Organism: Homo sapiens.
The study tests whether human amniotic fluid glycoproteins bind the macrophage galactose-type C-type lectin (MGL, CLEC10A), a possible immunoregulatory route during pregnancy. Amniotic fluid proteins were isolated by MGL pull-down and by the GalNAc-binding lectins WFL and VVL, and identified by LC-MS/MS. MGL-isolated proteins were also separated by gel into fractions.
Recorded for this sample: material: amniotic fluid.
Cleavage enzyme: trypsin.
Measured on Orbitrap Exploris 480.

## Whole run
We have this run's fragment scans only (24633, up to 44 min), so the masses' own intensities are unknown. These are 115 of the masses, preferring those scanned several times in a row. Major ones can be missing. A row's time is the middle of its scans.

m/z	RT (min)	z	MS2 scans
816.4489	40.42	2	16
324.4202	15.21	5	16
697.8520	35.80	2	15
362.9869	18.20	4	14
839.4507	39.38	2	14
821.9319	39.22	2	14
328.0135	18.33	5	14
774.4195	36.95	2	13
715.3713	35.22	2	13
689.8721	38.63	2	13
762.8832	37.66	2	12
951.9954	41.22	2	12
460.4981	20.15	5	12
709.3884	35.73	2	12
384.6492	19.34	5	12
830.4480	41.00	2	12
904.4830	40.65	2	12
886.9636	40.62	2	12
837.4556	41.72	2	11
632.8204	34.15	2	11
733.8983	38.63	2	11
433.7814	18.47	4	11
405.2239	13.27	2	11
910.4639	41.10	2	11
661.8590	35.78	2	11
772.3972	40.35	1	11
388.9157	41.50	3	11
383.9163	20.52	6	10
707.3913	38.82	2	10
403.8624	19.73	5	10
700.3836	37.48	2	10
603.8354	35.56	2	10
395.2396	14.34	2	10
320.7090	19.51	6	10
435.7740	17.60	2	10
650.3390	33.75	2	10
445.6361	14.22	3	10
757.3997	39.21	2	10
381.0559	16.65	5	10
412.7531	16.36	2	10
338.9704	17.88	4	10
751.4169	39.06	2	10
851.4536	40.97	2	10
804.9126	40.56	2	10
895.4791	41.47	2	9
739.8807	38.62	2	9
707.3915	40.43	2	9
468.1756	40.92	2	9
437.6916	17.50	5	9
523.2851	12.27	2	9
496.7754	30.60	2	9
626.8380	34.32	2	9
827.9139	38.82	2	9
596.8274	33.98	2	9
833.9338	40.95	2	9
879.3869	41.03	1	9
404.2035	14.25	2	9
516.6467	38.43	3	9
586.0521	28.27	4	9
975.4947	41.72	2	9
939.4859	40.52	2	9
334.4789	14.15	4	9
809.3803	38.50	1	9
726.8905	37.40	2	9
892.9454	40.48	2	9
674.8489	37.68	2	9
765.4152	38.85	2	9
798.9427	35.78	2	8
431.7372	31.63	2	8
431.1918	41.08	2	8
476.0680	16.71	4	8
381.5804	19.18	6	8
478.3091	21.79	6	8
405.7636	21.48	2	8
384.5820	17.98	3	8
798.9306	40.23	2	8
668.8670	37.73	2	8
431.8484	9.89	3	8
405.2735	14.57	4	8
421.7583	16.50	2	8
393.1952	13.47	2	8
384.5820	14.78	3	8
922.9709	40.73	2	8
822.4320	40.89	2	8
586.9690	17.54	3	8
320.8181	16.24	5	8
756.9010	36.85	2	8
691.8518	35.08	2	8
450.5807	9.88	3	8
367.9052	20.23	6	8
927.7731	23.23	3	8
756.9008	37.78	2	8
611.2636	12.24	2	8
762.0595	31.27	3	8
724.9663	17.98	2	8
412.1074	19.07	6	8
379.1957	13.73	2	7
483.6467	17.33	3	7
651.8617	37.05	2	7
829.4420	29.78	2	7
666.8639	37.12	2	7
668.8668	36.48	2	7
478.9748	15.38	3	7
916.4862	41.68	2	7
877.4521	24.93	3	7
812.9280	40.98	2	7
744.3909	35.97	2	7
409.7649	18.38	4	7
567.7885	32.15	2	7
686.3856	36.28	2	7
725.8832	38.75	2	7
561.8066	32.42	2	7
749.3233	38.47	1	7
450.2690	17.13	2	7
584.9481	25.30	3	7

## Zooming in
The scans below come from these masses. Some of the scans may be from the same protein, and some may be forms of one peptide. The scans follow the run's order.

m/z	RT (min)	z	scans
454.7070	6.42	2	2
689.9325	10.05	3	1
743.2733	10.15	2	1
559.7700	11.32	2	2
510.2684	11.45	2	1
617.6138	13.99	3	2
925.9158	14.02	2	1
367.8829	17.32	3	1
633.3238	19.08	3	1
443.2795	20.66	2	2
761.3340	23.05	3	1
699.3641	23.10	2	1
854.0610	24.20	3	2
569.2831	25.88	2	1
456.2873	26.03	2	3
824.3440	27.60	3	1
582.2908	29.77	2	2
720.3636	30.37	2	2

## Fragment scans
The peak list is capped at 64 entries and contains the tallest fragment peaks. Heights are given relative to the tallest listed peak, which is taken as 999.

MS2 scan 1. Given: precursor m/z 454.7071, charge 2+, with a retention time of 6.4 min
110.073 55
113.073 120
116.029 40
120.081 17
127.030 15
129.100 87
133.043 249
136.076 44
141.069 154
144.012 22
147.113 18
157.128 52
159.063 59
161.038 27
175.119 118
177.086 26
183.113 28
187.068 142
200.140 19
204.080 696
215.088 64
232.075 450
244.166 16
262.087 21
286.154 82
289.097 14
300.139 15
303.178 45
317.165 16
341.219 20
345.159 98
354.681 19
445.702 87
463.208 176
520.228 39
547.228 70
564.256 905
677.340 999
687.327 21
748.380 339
Rank 1: C(+57.02)AITC(+57.02)QR (prob. 99%)
Source protein: Pappalysin-2 (PAPPA2, Q9BXP8)
Matched peaks:
mz,ion
175.12,y1
303.18,y2
463.21,y3
564.26,y4
677.34,y5
748.38,y6
232.08,b2
345.16,b3
286.15,y2-NH3
547.23,y4-NH3
133.04,a1
204.08,a2
317.17,a3
445.70,precursor-H2O^2+
262.09,internal TC(+57.02)
289.10,internal C(+57.02)Q

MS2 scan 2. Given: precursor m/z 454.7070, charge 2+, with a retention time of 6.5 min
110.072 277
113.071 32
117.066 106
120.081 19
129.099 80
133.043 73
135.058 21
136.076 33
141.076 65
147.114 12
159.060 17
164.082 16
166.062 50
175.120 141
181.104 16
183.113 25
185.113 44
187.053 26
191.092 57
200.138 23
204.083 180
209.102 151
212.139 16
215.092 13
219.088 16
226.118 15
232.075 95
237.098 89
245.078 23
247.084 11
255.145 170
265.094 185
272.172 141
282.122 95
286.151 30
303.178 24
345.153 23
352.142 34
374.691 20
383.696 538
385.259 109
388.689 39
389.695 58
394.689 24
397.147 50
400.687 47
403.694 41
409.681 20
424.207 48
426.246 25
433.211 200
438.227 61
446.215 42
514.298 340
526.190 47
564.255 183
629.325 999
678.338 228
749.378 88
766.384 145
The same precursor as scan 1 and at about the same time. Recurring here: scan 1's b2, y1, y2 and y4.
Rank 1: C(+57.02)AITC(+57.02)QR (prob. 90%)
Source protein: Pappalysin-2 (PAPPA2, Q9BXP8)
Matched peaks:
mz,ion
175.12,y1
303.18,y2
564.26,y4
374.69,y6^2+
232.08,b2
286.15,y2-NH3
133.04,a1
204.08,a2

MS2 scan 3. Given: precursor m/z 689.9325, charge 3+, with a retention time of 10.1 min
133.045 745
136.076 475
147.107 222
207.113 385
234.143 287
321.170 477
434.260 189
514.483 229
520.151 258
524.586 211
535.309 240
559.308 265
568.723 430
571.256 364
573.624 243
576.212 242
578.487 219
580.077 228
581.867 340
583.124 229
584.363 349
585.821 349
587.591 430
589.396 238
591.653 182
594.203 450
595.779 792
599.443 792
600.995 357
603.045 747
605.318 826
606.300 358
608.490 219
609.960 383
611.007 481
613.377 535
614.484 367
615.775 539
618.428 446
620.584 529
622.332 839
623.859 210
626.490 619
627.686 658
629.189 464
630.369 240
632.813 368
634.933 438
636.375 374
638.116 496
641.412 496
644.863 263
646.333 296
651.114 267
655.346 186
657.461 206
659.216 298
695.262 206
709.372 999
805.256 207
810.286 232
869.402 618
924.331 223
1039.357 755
Rank 1: AYC(+57.02)HYDGGDC(+57.02)C(+57.02)SSTLSSK (prob. 99%)
Source protein: Pappalysin-2 (PAPPA2, Q9BXP8)
Matched peaks:
mz,ion
234.14,y2
434.26,y4
535.31,y5
709.37,y7
869.40,y8
695.26,b5
810.29,b6
924.33,b8
1039.36,b9
605.32,y6-NH3
207.11,a2
136.08,Y immonium

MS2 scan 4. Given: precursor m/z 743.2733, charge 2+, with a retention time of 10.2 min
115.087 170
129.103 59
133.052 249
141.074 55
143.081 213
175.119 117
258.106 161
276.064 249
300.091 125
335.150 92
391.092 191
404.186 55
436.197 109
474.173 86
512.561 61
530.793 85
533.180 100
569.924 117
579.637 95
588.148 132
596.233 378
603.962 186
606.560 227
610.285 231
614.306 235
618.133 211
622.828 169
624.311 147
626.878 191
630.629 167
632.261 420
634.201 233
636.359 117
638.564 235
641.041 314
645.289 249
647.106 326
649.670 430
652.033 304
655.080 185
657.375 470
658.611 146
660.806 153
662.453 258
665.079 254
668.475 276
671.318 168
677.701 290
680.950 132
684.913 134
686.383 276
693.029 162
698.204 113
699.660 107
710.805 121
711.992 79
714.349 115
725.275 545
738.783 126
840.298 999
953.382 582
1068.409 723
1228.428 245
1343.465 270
Rank 1: AADC(+57.02)DLDEC(+57.02)TC(+57.02)R (prob. 99%)
Source protein: Pappalysin-2 (PAPPA2, Q9BXP8)
Matched peaks:
mz,ion
175.12,y1
335.15,y2
436.20,y3
596.23,y4
725.28,y5
840.30,y6
953.38,y7
1068.41,y8
1343.47,y10
143.08,b2
258.11,b3
115.09,a2
391.09,internal DC(+57.02)D

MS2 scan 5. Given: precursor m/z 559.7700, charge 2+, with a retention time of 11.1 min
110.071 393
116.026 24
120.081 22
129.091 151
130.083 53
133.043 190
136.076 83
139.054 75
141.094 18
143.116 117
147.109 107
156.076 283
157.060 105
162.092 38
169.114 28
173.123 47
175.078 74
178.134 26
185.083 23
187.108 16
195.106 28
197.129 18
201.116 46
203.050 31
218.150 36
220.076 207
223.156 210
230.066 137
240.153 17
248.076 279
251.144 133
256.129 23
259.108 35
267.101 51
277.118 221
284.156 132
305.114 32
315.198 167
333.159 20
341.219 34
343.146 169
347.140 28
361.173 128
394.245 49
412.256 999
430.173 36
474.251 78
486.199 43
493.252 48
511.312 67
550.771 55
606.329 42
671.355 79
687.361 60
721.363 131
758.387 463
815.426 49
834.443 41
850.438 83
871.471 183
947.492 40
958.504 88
Rank 1: C(+57.02)SISC(+57.02)VPPAK (prob. 99%)
Source protein: Pappalysin-2 (PAPPA2, Q9BXP8)
Matched peaks:
mz,ion
218.15,y2
412.26,y4
671.36,y6
758.39,y7
871.47,y8
958.50,y9
394.25,y4-H2O
343.15,b3-H2O
430.17,b4-H2O
133.04,a1
220.08,a2
333.16,a3
550.77,precursor-H2O^2+
197.13,internal VP
347.14,internal SC(+57.02)V

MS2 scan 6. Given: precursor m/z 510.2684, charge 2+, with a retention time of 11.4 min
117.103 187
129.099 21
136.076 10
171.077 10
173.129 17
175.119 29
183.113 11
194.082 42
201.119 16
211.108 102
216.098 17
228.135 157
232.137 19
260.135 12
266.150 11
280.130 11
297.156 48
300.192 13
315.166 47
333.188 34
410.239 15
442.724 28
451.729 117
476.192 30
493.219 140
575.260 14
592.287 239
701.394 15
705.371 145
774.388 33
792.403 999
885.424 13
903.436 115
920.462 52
Rank 1: VQSIVC(+57.02)TGR (prob. 99%)
Source protein: Pappalysin-2 (PAPPA2, Q9BXP8)
Matched peaks:
mz,ion
175.12,y1
232.14,y2
333.19,y3
493.22,y4
592.29,y5
705.37,y6
792.40,y7
920.46,y8
228.14,b2
315.17,b3
476.19,y4-NH3
575.26,y5-NH3
774.39,y7-H2O
903.44,y8-NH3
451.73,y8-H2O^2+
211.11,b2-NH3
297.16,b3-H2O
410.24,b4-H2O
216.10,internal QS
300.19,internal SIV

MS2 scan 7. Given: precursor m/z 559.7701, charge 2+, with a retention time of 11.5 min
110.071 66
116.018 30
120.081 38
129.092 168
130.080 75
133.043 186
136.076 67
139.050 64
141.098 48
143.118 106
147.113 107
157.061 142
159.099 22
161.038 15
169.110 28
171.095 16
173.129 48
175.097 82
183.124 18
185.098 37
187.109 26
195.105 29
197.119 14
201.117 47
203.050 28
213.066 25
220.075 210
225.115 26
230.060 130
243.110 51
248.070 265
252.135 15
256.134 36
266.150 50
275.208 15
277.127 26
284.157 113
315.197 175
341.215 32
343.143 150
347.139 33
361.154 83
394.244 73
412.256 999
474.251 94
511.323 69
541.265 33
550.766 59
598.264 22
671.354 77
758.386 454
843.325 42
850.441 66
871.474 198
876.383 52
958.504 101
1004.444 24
Same precursor as scan 5 and at about the same time. Recurring here: scan 5's y4, y6, y7, y8 and y9.
Rank 1: C(+57.02)SISC(+57.02)VPPAK (prob. 99%)
Source protein: Pappalysin-2 (PAPPA2, Q9BXP8)
Matched peaks:
mz,ion
147.11,y1
412.26,y4
511.32,y5
671.35,y6
758.39,y7
871.47,y8
958.50,y9
248.07,b2
361.15,b3
394.24,y4-H2O
230.06,b2-H2O
343.14,b3-H2O
133.04,a1
220.08,a2
550.77,precursor-H2O^2+
266.15,internal PPA
347.14,internal SC(+57.02)V

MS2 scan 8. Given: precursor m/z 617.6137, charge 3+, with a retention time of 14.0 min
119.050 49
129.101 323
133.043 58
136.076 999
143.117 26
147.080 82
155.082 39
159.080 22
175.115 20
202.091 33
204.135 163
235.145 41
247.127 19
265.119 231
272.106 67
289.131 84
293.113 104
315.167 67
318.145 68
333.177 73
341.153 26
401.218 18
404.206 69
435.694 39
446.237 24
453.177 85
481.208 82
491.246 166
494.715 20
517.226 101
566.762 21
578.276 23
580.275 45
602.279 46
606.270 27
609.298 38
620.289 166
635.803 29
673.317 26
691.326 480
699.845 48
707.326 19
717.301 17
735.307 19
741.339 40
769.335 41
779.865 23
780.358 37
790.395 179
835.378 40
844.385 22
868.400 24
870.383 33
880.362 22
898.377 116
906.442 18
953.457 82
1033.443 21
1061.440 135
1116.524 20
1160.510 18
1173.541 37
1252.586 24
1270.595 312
Rank 1: YEC(+57.02)KPGYYVAESAEGK (prob. 99%)
Source protein: Pappalysin-2 (PAPPA2, Q9BXP8)
Matched peaks:
mz,ion
204.14,y2
333.18,y3
491.25,y5
620.29,y6
691.33,y7
790.40,y8
953.46,y9
1116.52,y10
1173.54,y11
1270.60,y12
635.80,y12^2+
699.85,y13^2+
779.87,y14^2+
844.39,y15^2+
293.11,b2
735.31,b6
898.38,b7
1061.44,b8
1160.51,b9
129.10,y1-H2O
315.17,y3-H2O
602.28,y6-H2O
673.32,y7-H2O
1252.59,y12-H2O
835.38,y15-H2O^2+
717.30,b6-H2O
880.36,b7-H2O
265.12,a2
870.38,a7
1033.44,a8
155.08,internal PG
289.13,internal C(+57.02)K
318.15,internal PGY
446.24,internal KPGY
481.21,internal PGYY
580.28,internal PGYYV
133.04,C(cam) immonium
136.08,Y immonium

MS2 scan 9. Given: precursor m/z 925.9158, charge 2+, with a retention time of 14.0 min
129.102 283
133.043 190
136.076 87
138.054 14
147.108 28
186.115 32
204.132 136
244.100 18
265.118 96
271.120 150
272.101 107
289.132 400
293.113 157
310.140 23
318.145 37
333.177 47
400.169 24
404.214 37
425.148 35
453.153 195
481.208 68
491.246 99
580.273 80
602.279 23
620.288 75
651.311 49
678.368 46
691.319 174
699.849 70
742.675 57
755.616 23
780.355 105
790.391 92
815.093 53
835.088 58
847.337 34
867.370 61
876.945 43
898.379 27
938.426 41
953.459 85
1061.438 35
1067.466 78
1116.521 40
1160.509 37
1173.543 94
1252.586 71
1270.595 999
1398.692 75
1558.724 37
The same neutral mass as scan 8, in a different charge state and at about the same time. Shared peaks include that scan's y6, y7, y8, y9, y10, y11, y12 and y13^2+.
Rank 1: YEC(+57.02)KPGYYVAESAEGK (prob. 99%)
Source protein: Pappalysin-2 (PAPPA2, Q9BXP8)
Matched peaks:
mz,ion
204.13,y2
333.18,y3
404.21,y4
491.25,y5
620.29,y6
691.32,y7
790.39,y8
953.46,y9
1116.52,y10
1173.54,y11
1270.60,y12
1398.69,y13
699.85,y13^2+
1558.72,y14
293.11,b2
898.38,b7
1061.44,b8
1160.51,b9
129.10,y1-H2O
602.28,y6-H2O
1252.59,y12-H2O
265.12,a2
425.15,a3
289.13,internal C(+57.02)K
318.15,internal PGY
481.21,internal PGYY
580.27,internal PGYYV
651.31,internal PGYYVA
133.04,C(cam) immonium
136.08,Y immonium

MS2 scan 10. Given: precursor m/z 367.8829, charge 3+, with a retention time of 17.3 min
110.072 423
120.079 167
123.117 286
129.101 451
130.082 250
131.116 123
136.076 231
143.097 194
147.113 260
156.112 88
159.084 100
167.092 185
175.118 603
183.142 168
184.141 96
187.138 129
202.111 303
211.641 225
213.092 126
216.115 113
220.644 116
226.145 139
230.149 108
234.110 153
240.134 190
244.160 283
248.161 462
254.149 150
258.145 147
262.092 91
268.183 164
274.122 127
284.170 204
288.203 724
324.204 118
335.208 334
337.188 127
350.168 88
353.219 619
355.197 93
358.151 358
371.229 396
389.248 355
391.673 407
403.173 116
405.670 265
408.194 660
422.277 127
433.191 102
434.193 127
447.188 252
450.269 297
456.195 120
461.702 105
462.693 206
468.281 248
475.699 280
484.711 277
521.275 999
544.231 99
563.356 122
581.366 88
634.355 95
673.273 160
Rank 1: EKLPILC(+57.02)TK (prob. 99%)
Source protein: Pappalysin-2 (PAPPA2, Q9BXP8)
Matched peaks:
mz,ion
147.11,y1
248.16,y2
408.19,y3
521.28,y4
634.36,y5
258.15,b2
371.23,b3
468.28,b4
581.37,b5
129.10,y1-H2O
240.13,b2-H2O
353.22,b3-H2O
450.27,b4-H2O
563.36,b5-H2O
230.15,a2

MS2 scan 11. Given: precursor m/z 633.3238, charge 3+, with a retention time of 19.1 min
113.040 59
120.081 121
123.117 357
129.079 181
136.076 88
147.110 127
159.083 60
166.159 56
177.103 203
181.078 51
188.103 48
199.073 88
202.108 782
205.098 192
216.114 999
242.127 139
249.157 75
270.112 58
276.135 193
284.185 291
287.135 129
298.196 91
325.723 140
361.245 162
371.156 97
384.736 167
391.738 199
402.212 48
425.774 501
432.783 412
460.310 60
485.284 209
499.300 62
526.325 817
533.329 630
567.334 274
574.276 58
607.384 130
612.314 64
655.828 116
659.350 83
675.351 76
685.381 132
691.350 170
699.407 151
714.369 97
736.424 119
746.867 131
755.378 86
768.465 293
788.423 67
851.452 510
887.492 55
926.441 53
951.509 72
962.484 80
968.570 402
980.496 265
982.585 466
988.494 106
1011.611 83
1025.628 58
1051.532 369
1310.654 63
Rank 1: GFALQASSGQYIRPM(+15.99)QK (prob. 90%)
Source protein: Pappalysin-2 (PAPPA2, Q9BXP8)
Matched peaks:
mz,ion
147.11,y1
951.51,y7
612.31,y10^2+
1310.65,y11
655.83,y11^2+
691.35,y12^2+
755.38,y13^2+
205.10,b2
276.14,b3
675.35,b7
659.35,y12-CH4SO^2+
746.87,y13-NH3^2+
177.10,a2
120.08,F immonium
136.08,Y immonium
Apparently also in the isolation window: TNAENEFVTIK, charge 2, m/z 633.32; its peaks: b3 287.14, y3 361.25, y4 460.31, y5 607.38, y6 736.42

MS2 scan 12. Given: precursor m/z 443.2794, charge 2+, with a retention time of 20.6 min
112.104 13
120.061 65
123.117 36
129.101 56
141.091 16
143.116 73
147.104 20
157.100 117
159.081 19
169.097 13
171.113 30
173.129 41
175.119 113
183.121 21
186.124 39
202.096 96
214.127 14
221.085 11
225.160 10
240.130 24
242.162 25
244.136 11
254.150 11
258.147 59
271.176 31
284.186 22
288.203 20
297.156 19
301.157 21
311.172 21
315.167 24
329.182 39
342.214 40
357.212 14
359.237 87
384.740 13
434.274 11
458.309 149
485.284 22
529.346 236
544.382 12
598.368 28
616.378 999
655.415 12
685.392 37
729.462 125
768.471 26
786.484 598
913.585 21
Rank 1: VGISAVALR (prob. 99%)
Source protein: Pappalysin-2 (PAPPA2, Q9BXP8)
Matched peaks:
mz,ion
175.12,y1
288.20,y2
359.24,y3
458.31,y4
529.35,y5
616.38,y6
729.46,y7
786.48,y8
157.10,b2
357.21,b4
271.18,y2-NH3
342.21,y3-NH3
598.37,y6-H2O
768.47,y8-H2O
384.74,y8-H2O^2+
129.10,a2
434.27,precursor-H2O^2+
143.12,internal GI-CO
171.11,internal GI
258.15,internal GIS
329.18,internal GISA

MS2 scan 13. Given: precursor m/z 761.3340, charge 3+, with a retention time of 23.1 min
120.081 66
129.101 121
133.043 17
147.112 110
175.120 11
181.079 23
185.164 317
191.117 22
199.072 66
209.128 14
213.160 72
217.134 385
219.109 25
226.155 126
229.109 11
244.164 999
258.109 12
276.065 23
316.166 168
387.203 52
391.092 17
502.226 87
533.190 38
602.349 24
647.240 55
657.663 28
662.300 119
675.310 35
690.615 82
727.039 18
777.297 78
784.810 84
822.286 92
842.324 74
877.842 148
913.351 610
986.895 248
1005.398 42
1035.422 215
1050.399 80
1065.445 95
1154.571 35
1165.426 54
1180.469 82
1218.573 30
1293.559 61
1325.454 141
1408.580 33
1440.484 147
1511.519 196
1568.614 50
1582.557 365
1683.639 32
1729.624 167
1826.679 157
Rank 1: VIPFAADC(+57.02)DLDEC(+57.02)TC(+57.02)RDPK (prob. 99%)
Source protein: Pappalysin-2 (PAPPA2, Q9BXP8)
Matched peaks:
mz,ion
147.11,y1
244.16,y2
1065.45,y8
1180.47,y9
1293.56,y10
1408.58,y11
1568.61,y12
784.81,y12^2+
1683.64,y13
842.32,y13^2+
877.84,y14^2+
986.90,y16^2+
1035.42,y17^2+
690.62,y17^3+
213.16,b2
129.10,y1-H2O
226.16,y2-H2O
185.16,a2
258.11,internal AAD
276.07,internal DC(+57.02)
316.17,internal PFA
387.20,internal PFAA
391.09,internal DC(+57.02)D
502.23,internal PFAAD
120.08,F immonium
133.04,C(cam) immonium

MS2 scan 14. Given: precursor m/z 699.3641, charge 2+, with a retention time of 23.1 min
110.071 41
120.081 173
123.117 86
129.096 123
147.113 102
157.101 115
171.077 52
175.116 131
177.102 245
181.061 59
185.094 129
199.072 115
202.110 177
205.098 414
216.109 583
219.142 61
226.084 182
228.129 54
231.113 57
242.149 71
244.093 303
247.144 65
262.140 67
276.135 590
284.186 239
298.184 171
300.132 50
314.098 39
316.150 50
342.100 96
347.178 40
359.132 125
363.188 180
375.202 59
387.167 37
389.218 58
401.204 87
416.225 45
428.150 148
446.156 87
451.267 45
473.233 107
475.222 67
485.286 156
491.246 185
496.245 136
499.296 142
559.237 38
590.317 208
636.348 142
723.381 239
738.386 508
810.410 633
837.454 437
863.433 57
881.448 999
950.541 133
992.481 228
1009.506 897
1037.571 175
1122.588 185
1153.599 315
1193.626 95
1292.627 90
Against scan 11, this peptide measures about 500.24 Da lighter. Shared peaks include that scan's b2 and b3. Shifted by that mass: that scan's y7 to 451.27 (y3 here), y11 to 810.41 (y7 here).
Rank 1: GFALQASSGQYIR (prob. 99%)
Source protein: Pappalysin-2 (PAPPA2, Q9BXP8)
Matched peaks:
mz,ion
451.27,y3
636.35,y5
723.38,y6
810.41,y7
881.45,y8
1009.51,y9
1122.59,y10
1193.63,y11
205.10,b2
276.14,b3
389.22,b4
863.43,y8-H2O
992.48,y9-NH3
177.10,a2
242.15,internal LQ
120.08,F immonium

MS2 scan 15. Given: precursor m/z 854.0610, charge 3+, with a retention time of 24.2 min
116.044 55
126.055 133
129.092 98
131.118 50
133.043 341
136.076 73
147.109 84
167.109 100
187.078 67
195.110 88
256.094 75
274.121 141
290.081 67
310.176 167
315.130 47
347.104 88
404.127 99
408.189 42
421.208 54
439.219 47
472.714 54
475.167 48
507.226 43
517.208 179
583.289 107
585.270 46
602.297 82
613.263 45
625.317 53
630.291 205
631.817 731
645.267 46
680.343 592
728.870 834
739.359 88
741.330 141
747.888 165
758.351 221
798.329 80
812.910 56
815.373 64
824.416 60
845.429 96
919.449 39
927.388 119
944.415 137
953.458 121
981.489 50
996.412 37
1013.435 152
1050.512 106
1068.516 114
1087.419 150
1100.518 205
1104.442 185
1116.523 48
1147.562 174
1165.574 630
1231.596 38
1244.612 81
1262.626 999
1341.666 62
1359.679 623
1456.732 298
Rank 1: LC(+57.02)ENLQGEC(+57.02)PPPPSELNSVEYK (prob. 99%)
Source protein: Pappalysin-2 (PAPPA2, Q9BXP8)
Matched peaks:
mz,ion
310.18,y2
439.22,y3
625.32,y5
739.36,y6
981.49,y8
1068.52,y9
1165.57,y10
583.29,y10^2+
1262.63,y11
631.82,y11^2+
1359.68,y12
680.34,y12^2+
1456.73,y13
728.87,y13^2+
274.12,b2
517.21,b4
630.29,b5
758.35,b6
815.37,b7
944.42,b8
1104.44,b9
421.21,y3-H2O
1050.51,y9-H2O
1147.56,y10-H2O
1244.61,y11-H2O
1341.67,y12-H2O
613.26,b5-NH3
741.33,b6-NH3
927.39,b8-NH3
1087.42,b9-NH3
602.30,a5
290.08,internal C(+57.02)E
315.13,internal QGE
347.10,internal GEC(+57.02)
133.04,C(cam) immonium
136.08,Y immonium

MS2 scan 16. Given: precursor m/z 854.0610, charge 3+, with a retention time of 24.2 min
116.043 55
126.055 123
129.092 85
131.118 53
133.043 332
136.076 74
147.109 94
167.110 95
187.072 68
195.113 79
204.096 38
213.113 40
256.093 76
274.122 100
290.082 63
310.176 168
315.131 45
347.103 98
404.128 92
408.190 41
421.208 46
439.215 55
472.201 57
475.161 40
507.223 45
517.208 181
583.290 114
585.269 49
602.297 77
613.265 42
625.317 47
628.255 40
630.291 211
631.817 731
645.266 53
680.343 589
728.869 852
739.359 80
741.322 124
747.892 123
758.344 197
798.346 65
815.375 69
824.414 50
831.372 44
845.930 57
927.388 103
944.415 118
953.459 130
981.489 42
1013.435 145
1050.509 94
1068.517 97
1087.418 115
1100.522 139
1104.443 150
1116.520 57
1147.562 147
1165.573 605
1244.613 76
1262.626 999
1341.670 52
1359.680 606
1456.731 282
The same precursor as scan 15 and at about the same time. Recurring here: scan 15's y10, y10^2+, y11, y11^2+, y12, y12^2+, y13 and y13^2+.
Rank 1: LC(+57.02)ENLQGEC(+57.02)PPPPSELNSVEYK (prob. 99%)
Source protein: Pappalysin-2 (PAPPA2, Q9BXP8)
Matched peaks:
mz,ion
310.18,y2
439.22,y3
625.32,y5
739.36,y6
981.49,y8
1068.52,y9
1165.57,y10
583.29,y10^2+
1262.63,y11
631.82,y11^2+
1359.68,y12
680.34,y12^2+
1456.73,y13
728.87,y13^2+
274.12,b2
517.21,b4
630.29,b5
758.34,b6
815.38,b7
944.42,b8
1104.44,b9
421.21,y3-H2O
1050.51,y9-H2O
1147.56,y10-H2O
1244.61,y11-H2O
1341.67,y12-H2O
613.27,b5-NH3
741.32,b6-NH3
798.35,b7-NH3
927.39,b8-NH3
1087.42,b9-NH3
602.30,a5
187.07,internal GE
195.11,internal PP
290.08,internal C(+57.02)E
315.13,internal QGE
347.10,internal GEC(+57.02)
475.16,internal QGEC(+57.02)
133.04,C(cam) immonium
136.08,Y immonium

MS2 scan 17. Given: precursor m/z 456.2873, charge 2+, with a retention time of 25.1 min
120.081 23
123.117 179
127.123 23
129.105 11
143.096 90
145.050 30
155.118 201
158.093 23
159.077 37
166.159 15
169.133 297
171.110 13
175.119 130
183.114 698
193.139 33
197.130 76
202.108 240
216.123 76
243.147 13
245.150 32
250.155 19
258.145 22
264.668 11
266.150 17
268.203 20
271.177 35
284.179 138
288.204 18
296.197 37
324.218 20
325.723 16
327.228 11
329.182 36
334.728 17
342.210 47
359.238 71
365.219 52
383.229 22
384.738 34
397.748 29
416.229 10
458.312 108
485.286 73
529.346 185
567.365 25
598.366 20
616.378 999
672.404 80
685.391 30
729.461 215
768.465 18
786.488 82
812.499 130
Relative to scan 12, this peptide measures about 26.02 Da heavier. Shared peaks include scan 12's y1, y2, y3, y4, y5, y6, y7 and y8. Moved by the same mass: that scan's b2 to 183.11, b4 to 383.23.
Rank 1: (+26.02)-VGISAVALR (prob. 85%); other (prob. 15%)
Source protein: Pappalysin-2 (PAPPA2, Q9BXP8)
Matched peaks:
mz,ion
175.12,y1
288.20,y2
359.24,y3
458.31,y4
529.35,y5
616.38,y6
729.46,y7
786.49,y8
183.11,b2
296.20,b3
383.23,b4
158.09,y1-NH3
271.18,y2-NH3
342.21,y3-NH3
598.37,y6-H2O
768.47,y8-H2O
384.74,y8-H2O^2+
365.22,b4-H2O
155.12,a2
268.20,a3
159.08,internal SA
258.15,internal GIS
329.18,internal GISA

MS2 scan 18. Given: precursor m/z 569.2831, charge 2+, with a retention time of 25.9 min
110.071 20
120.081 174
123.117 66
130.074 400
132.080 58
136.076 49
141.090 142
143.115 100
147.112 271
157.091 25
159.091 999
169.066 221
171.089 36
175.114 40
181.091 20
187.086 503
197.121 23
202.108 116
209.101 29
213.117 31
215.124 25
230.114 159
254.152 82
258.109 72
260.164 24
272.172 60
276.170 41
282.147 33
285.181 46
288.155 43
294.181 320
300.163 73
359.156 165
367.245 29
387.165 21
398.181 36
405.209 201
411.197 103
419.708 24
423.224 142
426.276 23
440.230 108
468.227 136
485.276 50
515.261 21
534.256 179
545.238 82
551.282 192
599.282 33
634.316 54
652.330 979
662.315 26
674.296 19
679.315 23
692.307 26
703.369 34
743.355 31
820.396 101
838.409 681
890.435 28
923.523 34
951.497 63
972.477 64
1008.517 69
Rank 1: EGLWTQEFK (prob. 99%)
Source protein: Pappalysin-2 (PAPPA2, Q9BXP8)
Matched peaks:
mz,ion
147.11,y1
294.18,y2
423.22,y3
551.28,y4
652.33,y5
838.41,y6
419.71,y6^2+
951.50,y7
1008.52,y8
276.17,y2-H2O
405.21,y3-H2O
534.26,y4-NH3
634.32,y5-H2O
820.40,y6-H2O
411.20,y6-NH3^2+
282.15,b3-H2O
468.23,b4-H2O
230.11,internal TQ
258.11,internal QE
359.16,internal TQE
545.24,internal WTQE
120.08,F immonium
159.09,W immonium

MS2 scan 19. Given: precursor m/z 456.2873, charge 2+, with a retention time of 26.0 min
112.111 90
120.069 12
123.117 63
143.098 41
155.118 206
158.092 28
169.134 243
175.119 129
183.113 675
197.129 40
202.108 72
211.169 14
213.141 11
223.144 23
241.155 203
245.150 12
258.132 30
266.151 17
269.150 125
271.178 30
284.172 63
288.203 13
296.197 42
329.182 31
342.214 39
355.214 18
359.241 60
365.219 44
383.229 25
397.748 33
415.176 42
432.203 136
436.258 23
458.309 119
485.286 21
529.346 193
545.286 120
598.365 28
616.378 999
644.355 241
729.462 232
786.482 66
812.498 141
Same precursor as scan 17. Recurring here: scan 17's y1, y2, y3, y4, y5, y6, y7 and y8.
Rank 1: (+26.02)-VGISAVALR (prob. 85%); other (prob. 15%)
Source protein: Pappalysin-2 (PAPPA2, Q9BXP8)
Matched peaks:
mz,ion
175.12,y1
288.20,y2
359.24,y3
458.31,y4
529.35,y5
616.38,y6
729.46,y7
786.48,y8
183.11,b2
296.20,b3
383.23,b4
158.09,y1-NH3
271.18,y2-NH3
342.21,y3-NH3
598.37,y6-H2O
365.22,b4-H2O
436.26,b5-H2O
155.12,a2
329.18,internal GISA

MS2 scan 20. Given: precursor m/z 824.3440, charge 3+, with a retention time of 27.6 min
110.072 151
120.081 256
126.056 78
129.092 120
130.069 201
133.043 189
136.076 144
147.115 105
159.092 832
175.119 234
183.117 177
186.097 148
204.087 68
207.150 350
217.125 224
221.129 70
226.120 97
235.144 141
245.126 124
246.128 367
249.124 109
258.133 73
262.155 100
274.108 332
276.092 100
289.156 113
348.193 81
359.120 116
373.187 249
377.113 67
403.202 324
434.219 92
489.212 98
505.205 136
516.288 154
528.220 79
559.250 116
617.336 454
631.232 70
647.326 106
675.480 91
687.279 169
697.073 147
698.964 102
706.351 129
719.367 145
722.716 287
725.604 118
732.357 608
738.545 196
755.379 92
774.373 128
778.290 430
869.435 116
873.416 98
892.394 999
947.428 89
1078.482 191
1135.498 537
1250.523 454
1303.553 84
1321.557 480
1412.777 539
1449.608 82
Rank 1: C(+57.02)IQSC(+57.02)EPFQADGWC(+57.02)DTINNR (prob. 99%)
Source protein: Pappalysin-2 (PAPPA2, Q9BXP8)
Matched peaks:
mz,ion
175.12,y1
403.20,y3
516.29,y4
617.34,y5
732.36,y6
892.39,y7
1078.48,y8
1135.50,y9
1250.52,y10
1321.56,y11
1449.61,y12
489.21,b4
778.29,b6
559.25,y9-H2O^2+
1303.55,y11-H2O
631.23,b5-H2O
133.04,a1
246.13,a2
245.13,internal PF
373.19,internal PFQ
377.11,internal SC(+57.02)E
120.08,F immonium
159.09,W immonium

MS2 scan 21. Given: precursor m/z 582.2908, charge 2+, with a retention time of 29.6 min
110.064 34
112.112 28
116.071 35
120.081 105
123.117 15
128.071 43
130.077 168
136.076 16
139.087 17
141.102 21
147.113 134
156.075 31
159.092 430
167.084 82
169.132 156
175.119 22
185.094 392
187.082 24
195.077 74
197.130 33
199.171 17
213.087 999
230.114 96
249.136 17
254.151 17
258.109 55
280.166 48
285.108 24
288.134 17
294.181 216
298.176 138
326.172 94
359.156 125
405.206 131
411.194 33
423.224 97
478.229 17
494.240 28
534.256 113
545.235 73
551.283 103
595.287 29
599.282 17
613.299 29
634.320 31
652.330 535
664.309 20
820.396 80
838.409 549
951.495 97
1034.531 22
Against scan 18, the neutral mass is about 26.02 Da heavier. Recurring here: scan 18's y1, y2, y3, y4, y5, y6 and y7.
Rank 1: (+26.02)-EGLWTQEFK (prob. 80%); other (prob. 20%)
Source protein: Pappalysin-2 (PAPPA2, Q9BXP8), if the peptide is right
Matched peaks:
mz,ion
147.11,y1
294.18,y2
423.22,y3
551.28,y4
652.33,y5
838.41,y6
951.50,y7
213.09,b2
326.17,b3
613.30,b5
534.26,y4-NH3
634.32,y5-H2O
820.40,y6-H2O
411.19,y6-NH3^2+
195.08,b2-H2O
494.24,b4-H2O
595.29,b5-H2O
128.07,a1
185.09,a2
298.18,a3
230.11,internal TQ
258.11,internal QE
288.13,internal WT
359.16,internal TQE
545.24,internal WTQE
120.08,F immonium
159.09,W immonium

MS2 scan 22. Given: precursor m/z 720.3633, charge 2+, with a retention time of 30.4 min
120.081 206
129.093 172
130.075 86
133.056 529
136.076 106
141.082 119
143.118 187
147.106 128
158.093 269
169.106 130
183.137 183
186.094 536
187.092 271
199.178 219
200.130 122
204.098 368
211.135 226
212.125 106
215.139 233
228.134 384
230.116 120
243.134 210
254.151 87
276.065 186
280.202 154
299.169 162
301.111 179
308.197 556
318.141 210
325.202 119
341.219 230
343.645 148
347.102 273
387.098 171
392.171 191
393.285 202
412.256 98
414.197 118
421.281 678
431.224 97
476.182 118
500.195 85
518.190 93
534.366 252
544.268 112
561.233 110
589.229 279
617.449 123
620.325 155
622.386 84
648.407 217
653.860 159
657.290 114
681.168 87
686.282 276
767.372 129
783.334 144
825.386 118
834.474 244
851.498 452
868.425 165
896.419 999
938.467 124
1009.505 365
Rank 1: LEC(+57.02)DAPPIILNAN (prob. 99%)
Source protein: Pappalysin-2 (PAPPA2, Q9BXP8)
Matched peaks:
mz,ion
204.10,y2
318.14,y3
431.22,y4
851.50,y8
243.13,b2
518.19,b4
589.23,b5
686.28,b6
783.33,b7
896.42,b8
1009.51,b9
301.11,y3-NH3
414.20,y4-NH3
834.47,y8-NH3
215.14,a2
561.23,a5
868.43,a8
299.17,internal LNA
308.20,internal PPI
341.22,internal ILN
347.10,internal C(+57.02)DA
412.26,internal ILNA
421.28,internal PPII
534.37,internal PPIIL
648.41,internal PPIILN

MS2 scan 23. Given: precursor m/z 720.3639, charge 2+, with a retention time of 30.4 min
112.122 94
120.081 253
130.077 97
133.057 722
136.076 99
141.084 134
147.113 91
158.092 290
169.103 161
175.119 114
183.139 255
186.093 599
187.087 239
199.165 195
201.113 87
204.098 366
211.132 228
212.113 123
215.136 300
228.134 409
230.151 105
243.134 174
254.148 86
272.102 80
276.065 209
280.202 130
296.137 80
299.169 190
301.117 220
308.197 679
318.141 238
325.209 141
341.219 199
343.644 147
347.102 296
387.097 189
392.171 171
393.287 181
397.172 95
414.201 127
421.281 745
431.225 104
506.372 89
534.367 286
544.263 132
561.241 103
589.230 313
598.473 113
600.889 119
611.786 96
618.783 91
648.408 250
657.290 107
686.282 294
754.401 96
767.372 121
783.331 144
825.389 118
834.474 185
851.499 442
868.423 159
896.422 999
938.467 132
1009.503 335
The same precursor as scan 22 and at about the same time. Recurring here: scan 22's b6, b7, b8, b9, y2, y3, y4 and y8.
Rank 1: LEC(+57.02)DAPPIILNAN (prob. 99%)
Source protein: Pappalysin-2 (PAPPA2, Q9BXP8)
Matched peaks:
mz,ion
204.10,y2
318.14,y3
431.23,y4
851.50,y8
243.13,b2
589.23,b5
686.28,b6
783.33,b7
896.42,b8
1009.50,b9
301.12,y3-NH3
414.20,y4-NH3
834.47,y8-NH3
215.14,a2
868.42,a8
299.17,internal LNA
308.20,internal PPI
341.22,internal ILN
347.10,internal C(+57.02)DA
421.28,internal PPII
534.37,internal PPIIL
648.41,internal PPIILN

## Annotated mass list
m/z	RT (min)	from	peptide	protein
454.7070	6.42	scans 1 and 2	C(+57.02)AITC(+57.02)QR	PAPPA2
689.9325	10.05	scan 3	AYC(+57.02)HYDGGDC(+57.02)C(+57.02)SSTLSSK	PAPPA2
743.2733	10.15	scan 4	AADC(+57.02)DLDEC(+57.02)TC(+57.02)R	PAPPA2
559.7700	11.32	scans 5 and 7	C(+57.02)SISC(+57.02)VPPAK	PAPPA2
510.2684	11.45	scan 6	VQSIVC(+57.02)TGR	PAPPA2
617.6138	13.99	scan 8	YEC(+57.02)KPGYYVAESAEGK	PAPPA2
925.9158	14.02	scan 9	YEC(+57.02)KPGYYVAESAEGK	PAPPA2
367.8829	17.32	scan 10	EKLPILC(+57.02)TK	PAPPA2
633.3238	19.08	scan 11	GFALQASSGQYIRPM(+15.99)QK	PAPPA2
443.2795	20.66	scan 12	VGISAVALR	PAPPA2
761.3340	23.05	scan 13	VIPFAADC(+57.02)DLDEC(+57.02)TC(+57.02)RDPK	PAPPA2
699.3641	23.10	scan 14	GFALQASSGQYIR	PAPPA2
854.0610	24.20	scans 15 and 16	LC(+57.02)ENLQGEC(+57.02)PPPPSELNSVEYK	PAPPA2
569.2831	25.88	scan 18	EGLWTQEFK	PAPPA2
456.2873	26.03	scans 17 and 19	(+26.02)-VGISAVALR	PAPPA2
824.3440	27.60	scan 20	C(+57.02)IQSC(+57.02)EPFQADGWC(+57.02)DTINNR	PAPPA2
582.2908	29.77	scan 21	(+26.02)-EGLWTQEFK (uncertain)	PAPPA2, if the peptide is right
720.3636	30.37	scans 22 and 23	LEC(+57.02)DAPPIILNAN	PAPPA2

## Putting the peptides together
- Scans 1, 2, 3, 4, 5, 6, 7, 8, 9, 10, 11, 12, 13, 14, 15, 16, 17, 18, 19, 20, 22 and 23: 15 peptides of Pappalysin-2 (PAPPA2, Q9BXP8). These scans cover residues 1350-1358, 1419-1442, 1489-1498, 1523-1535, 1554-1569, 1627-1666, 1709-1717, 1729-1766 and 1768-1786 of its 1791 residues. Scan 21 may belong here too.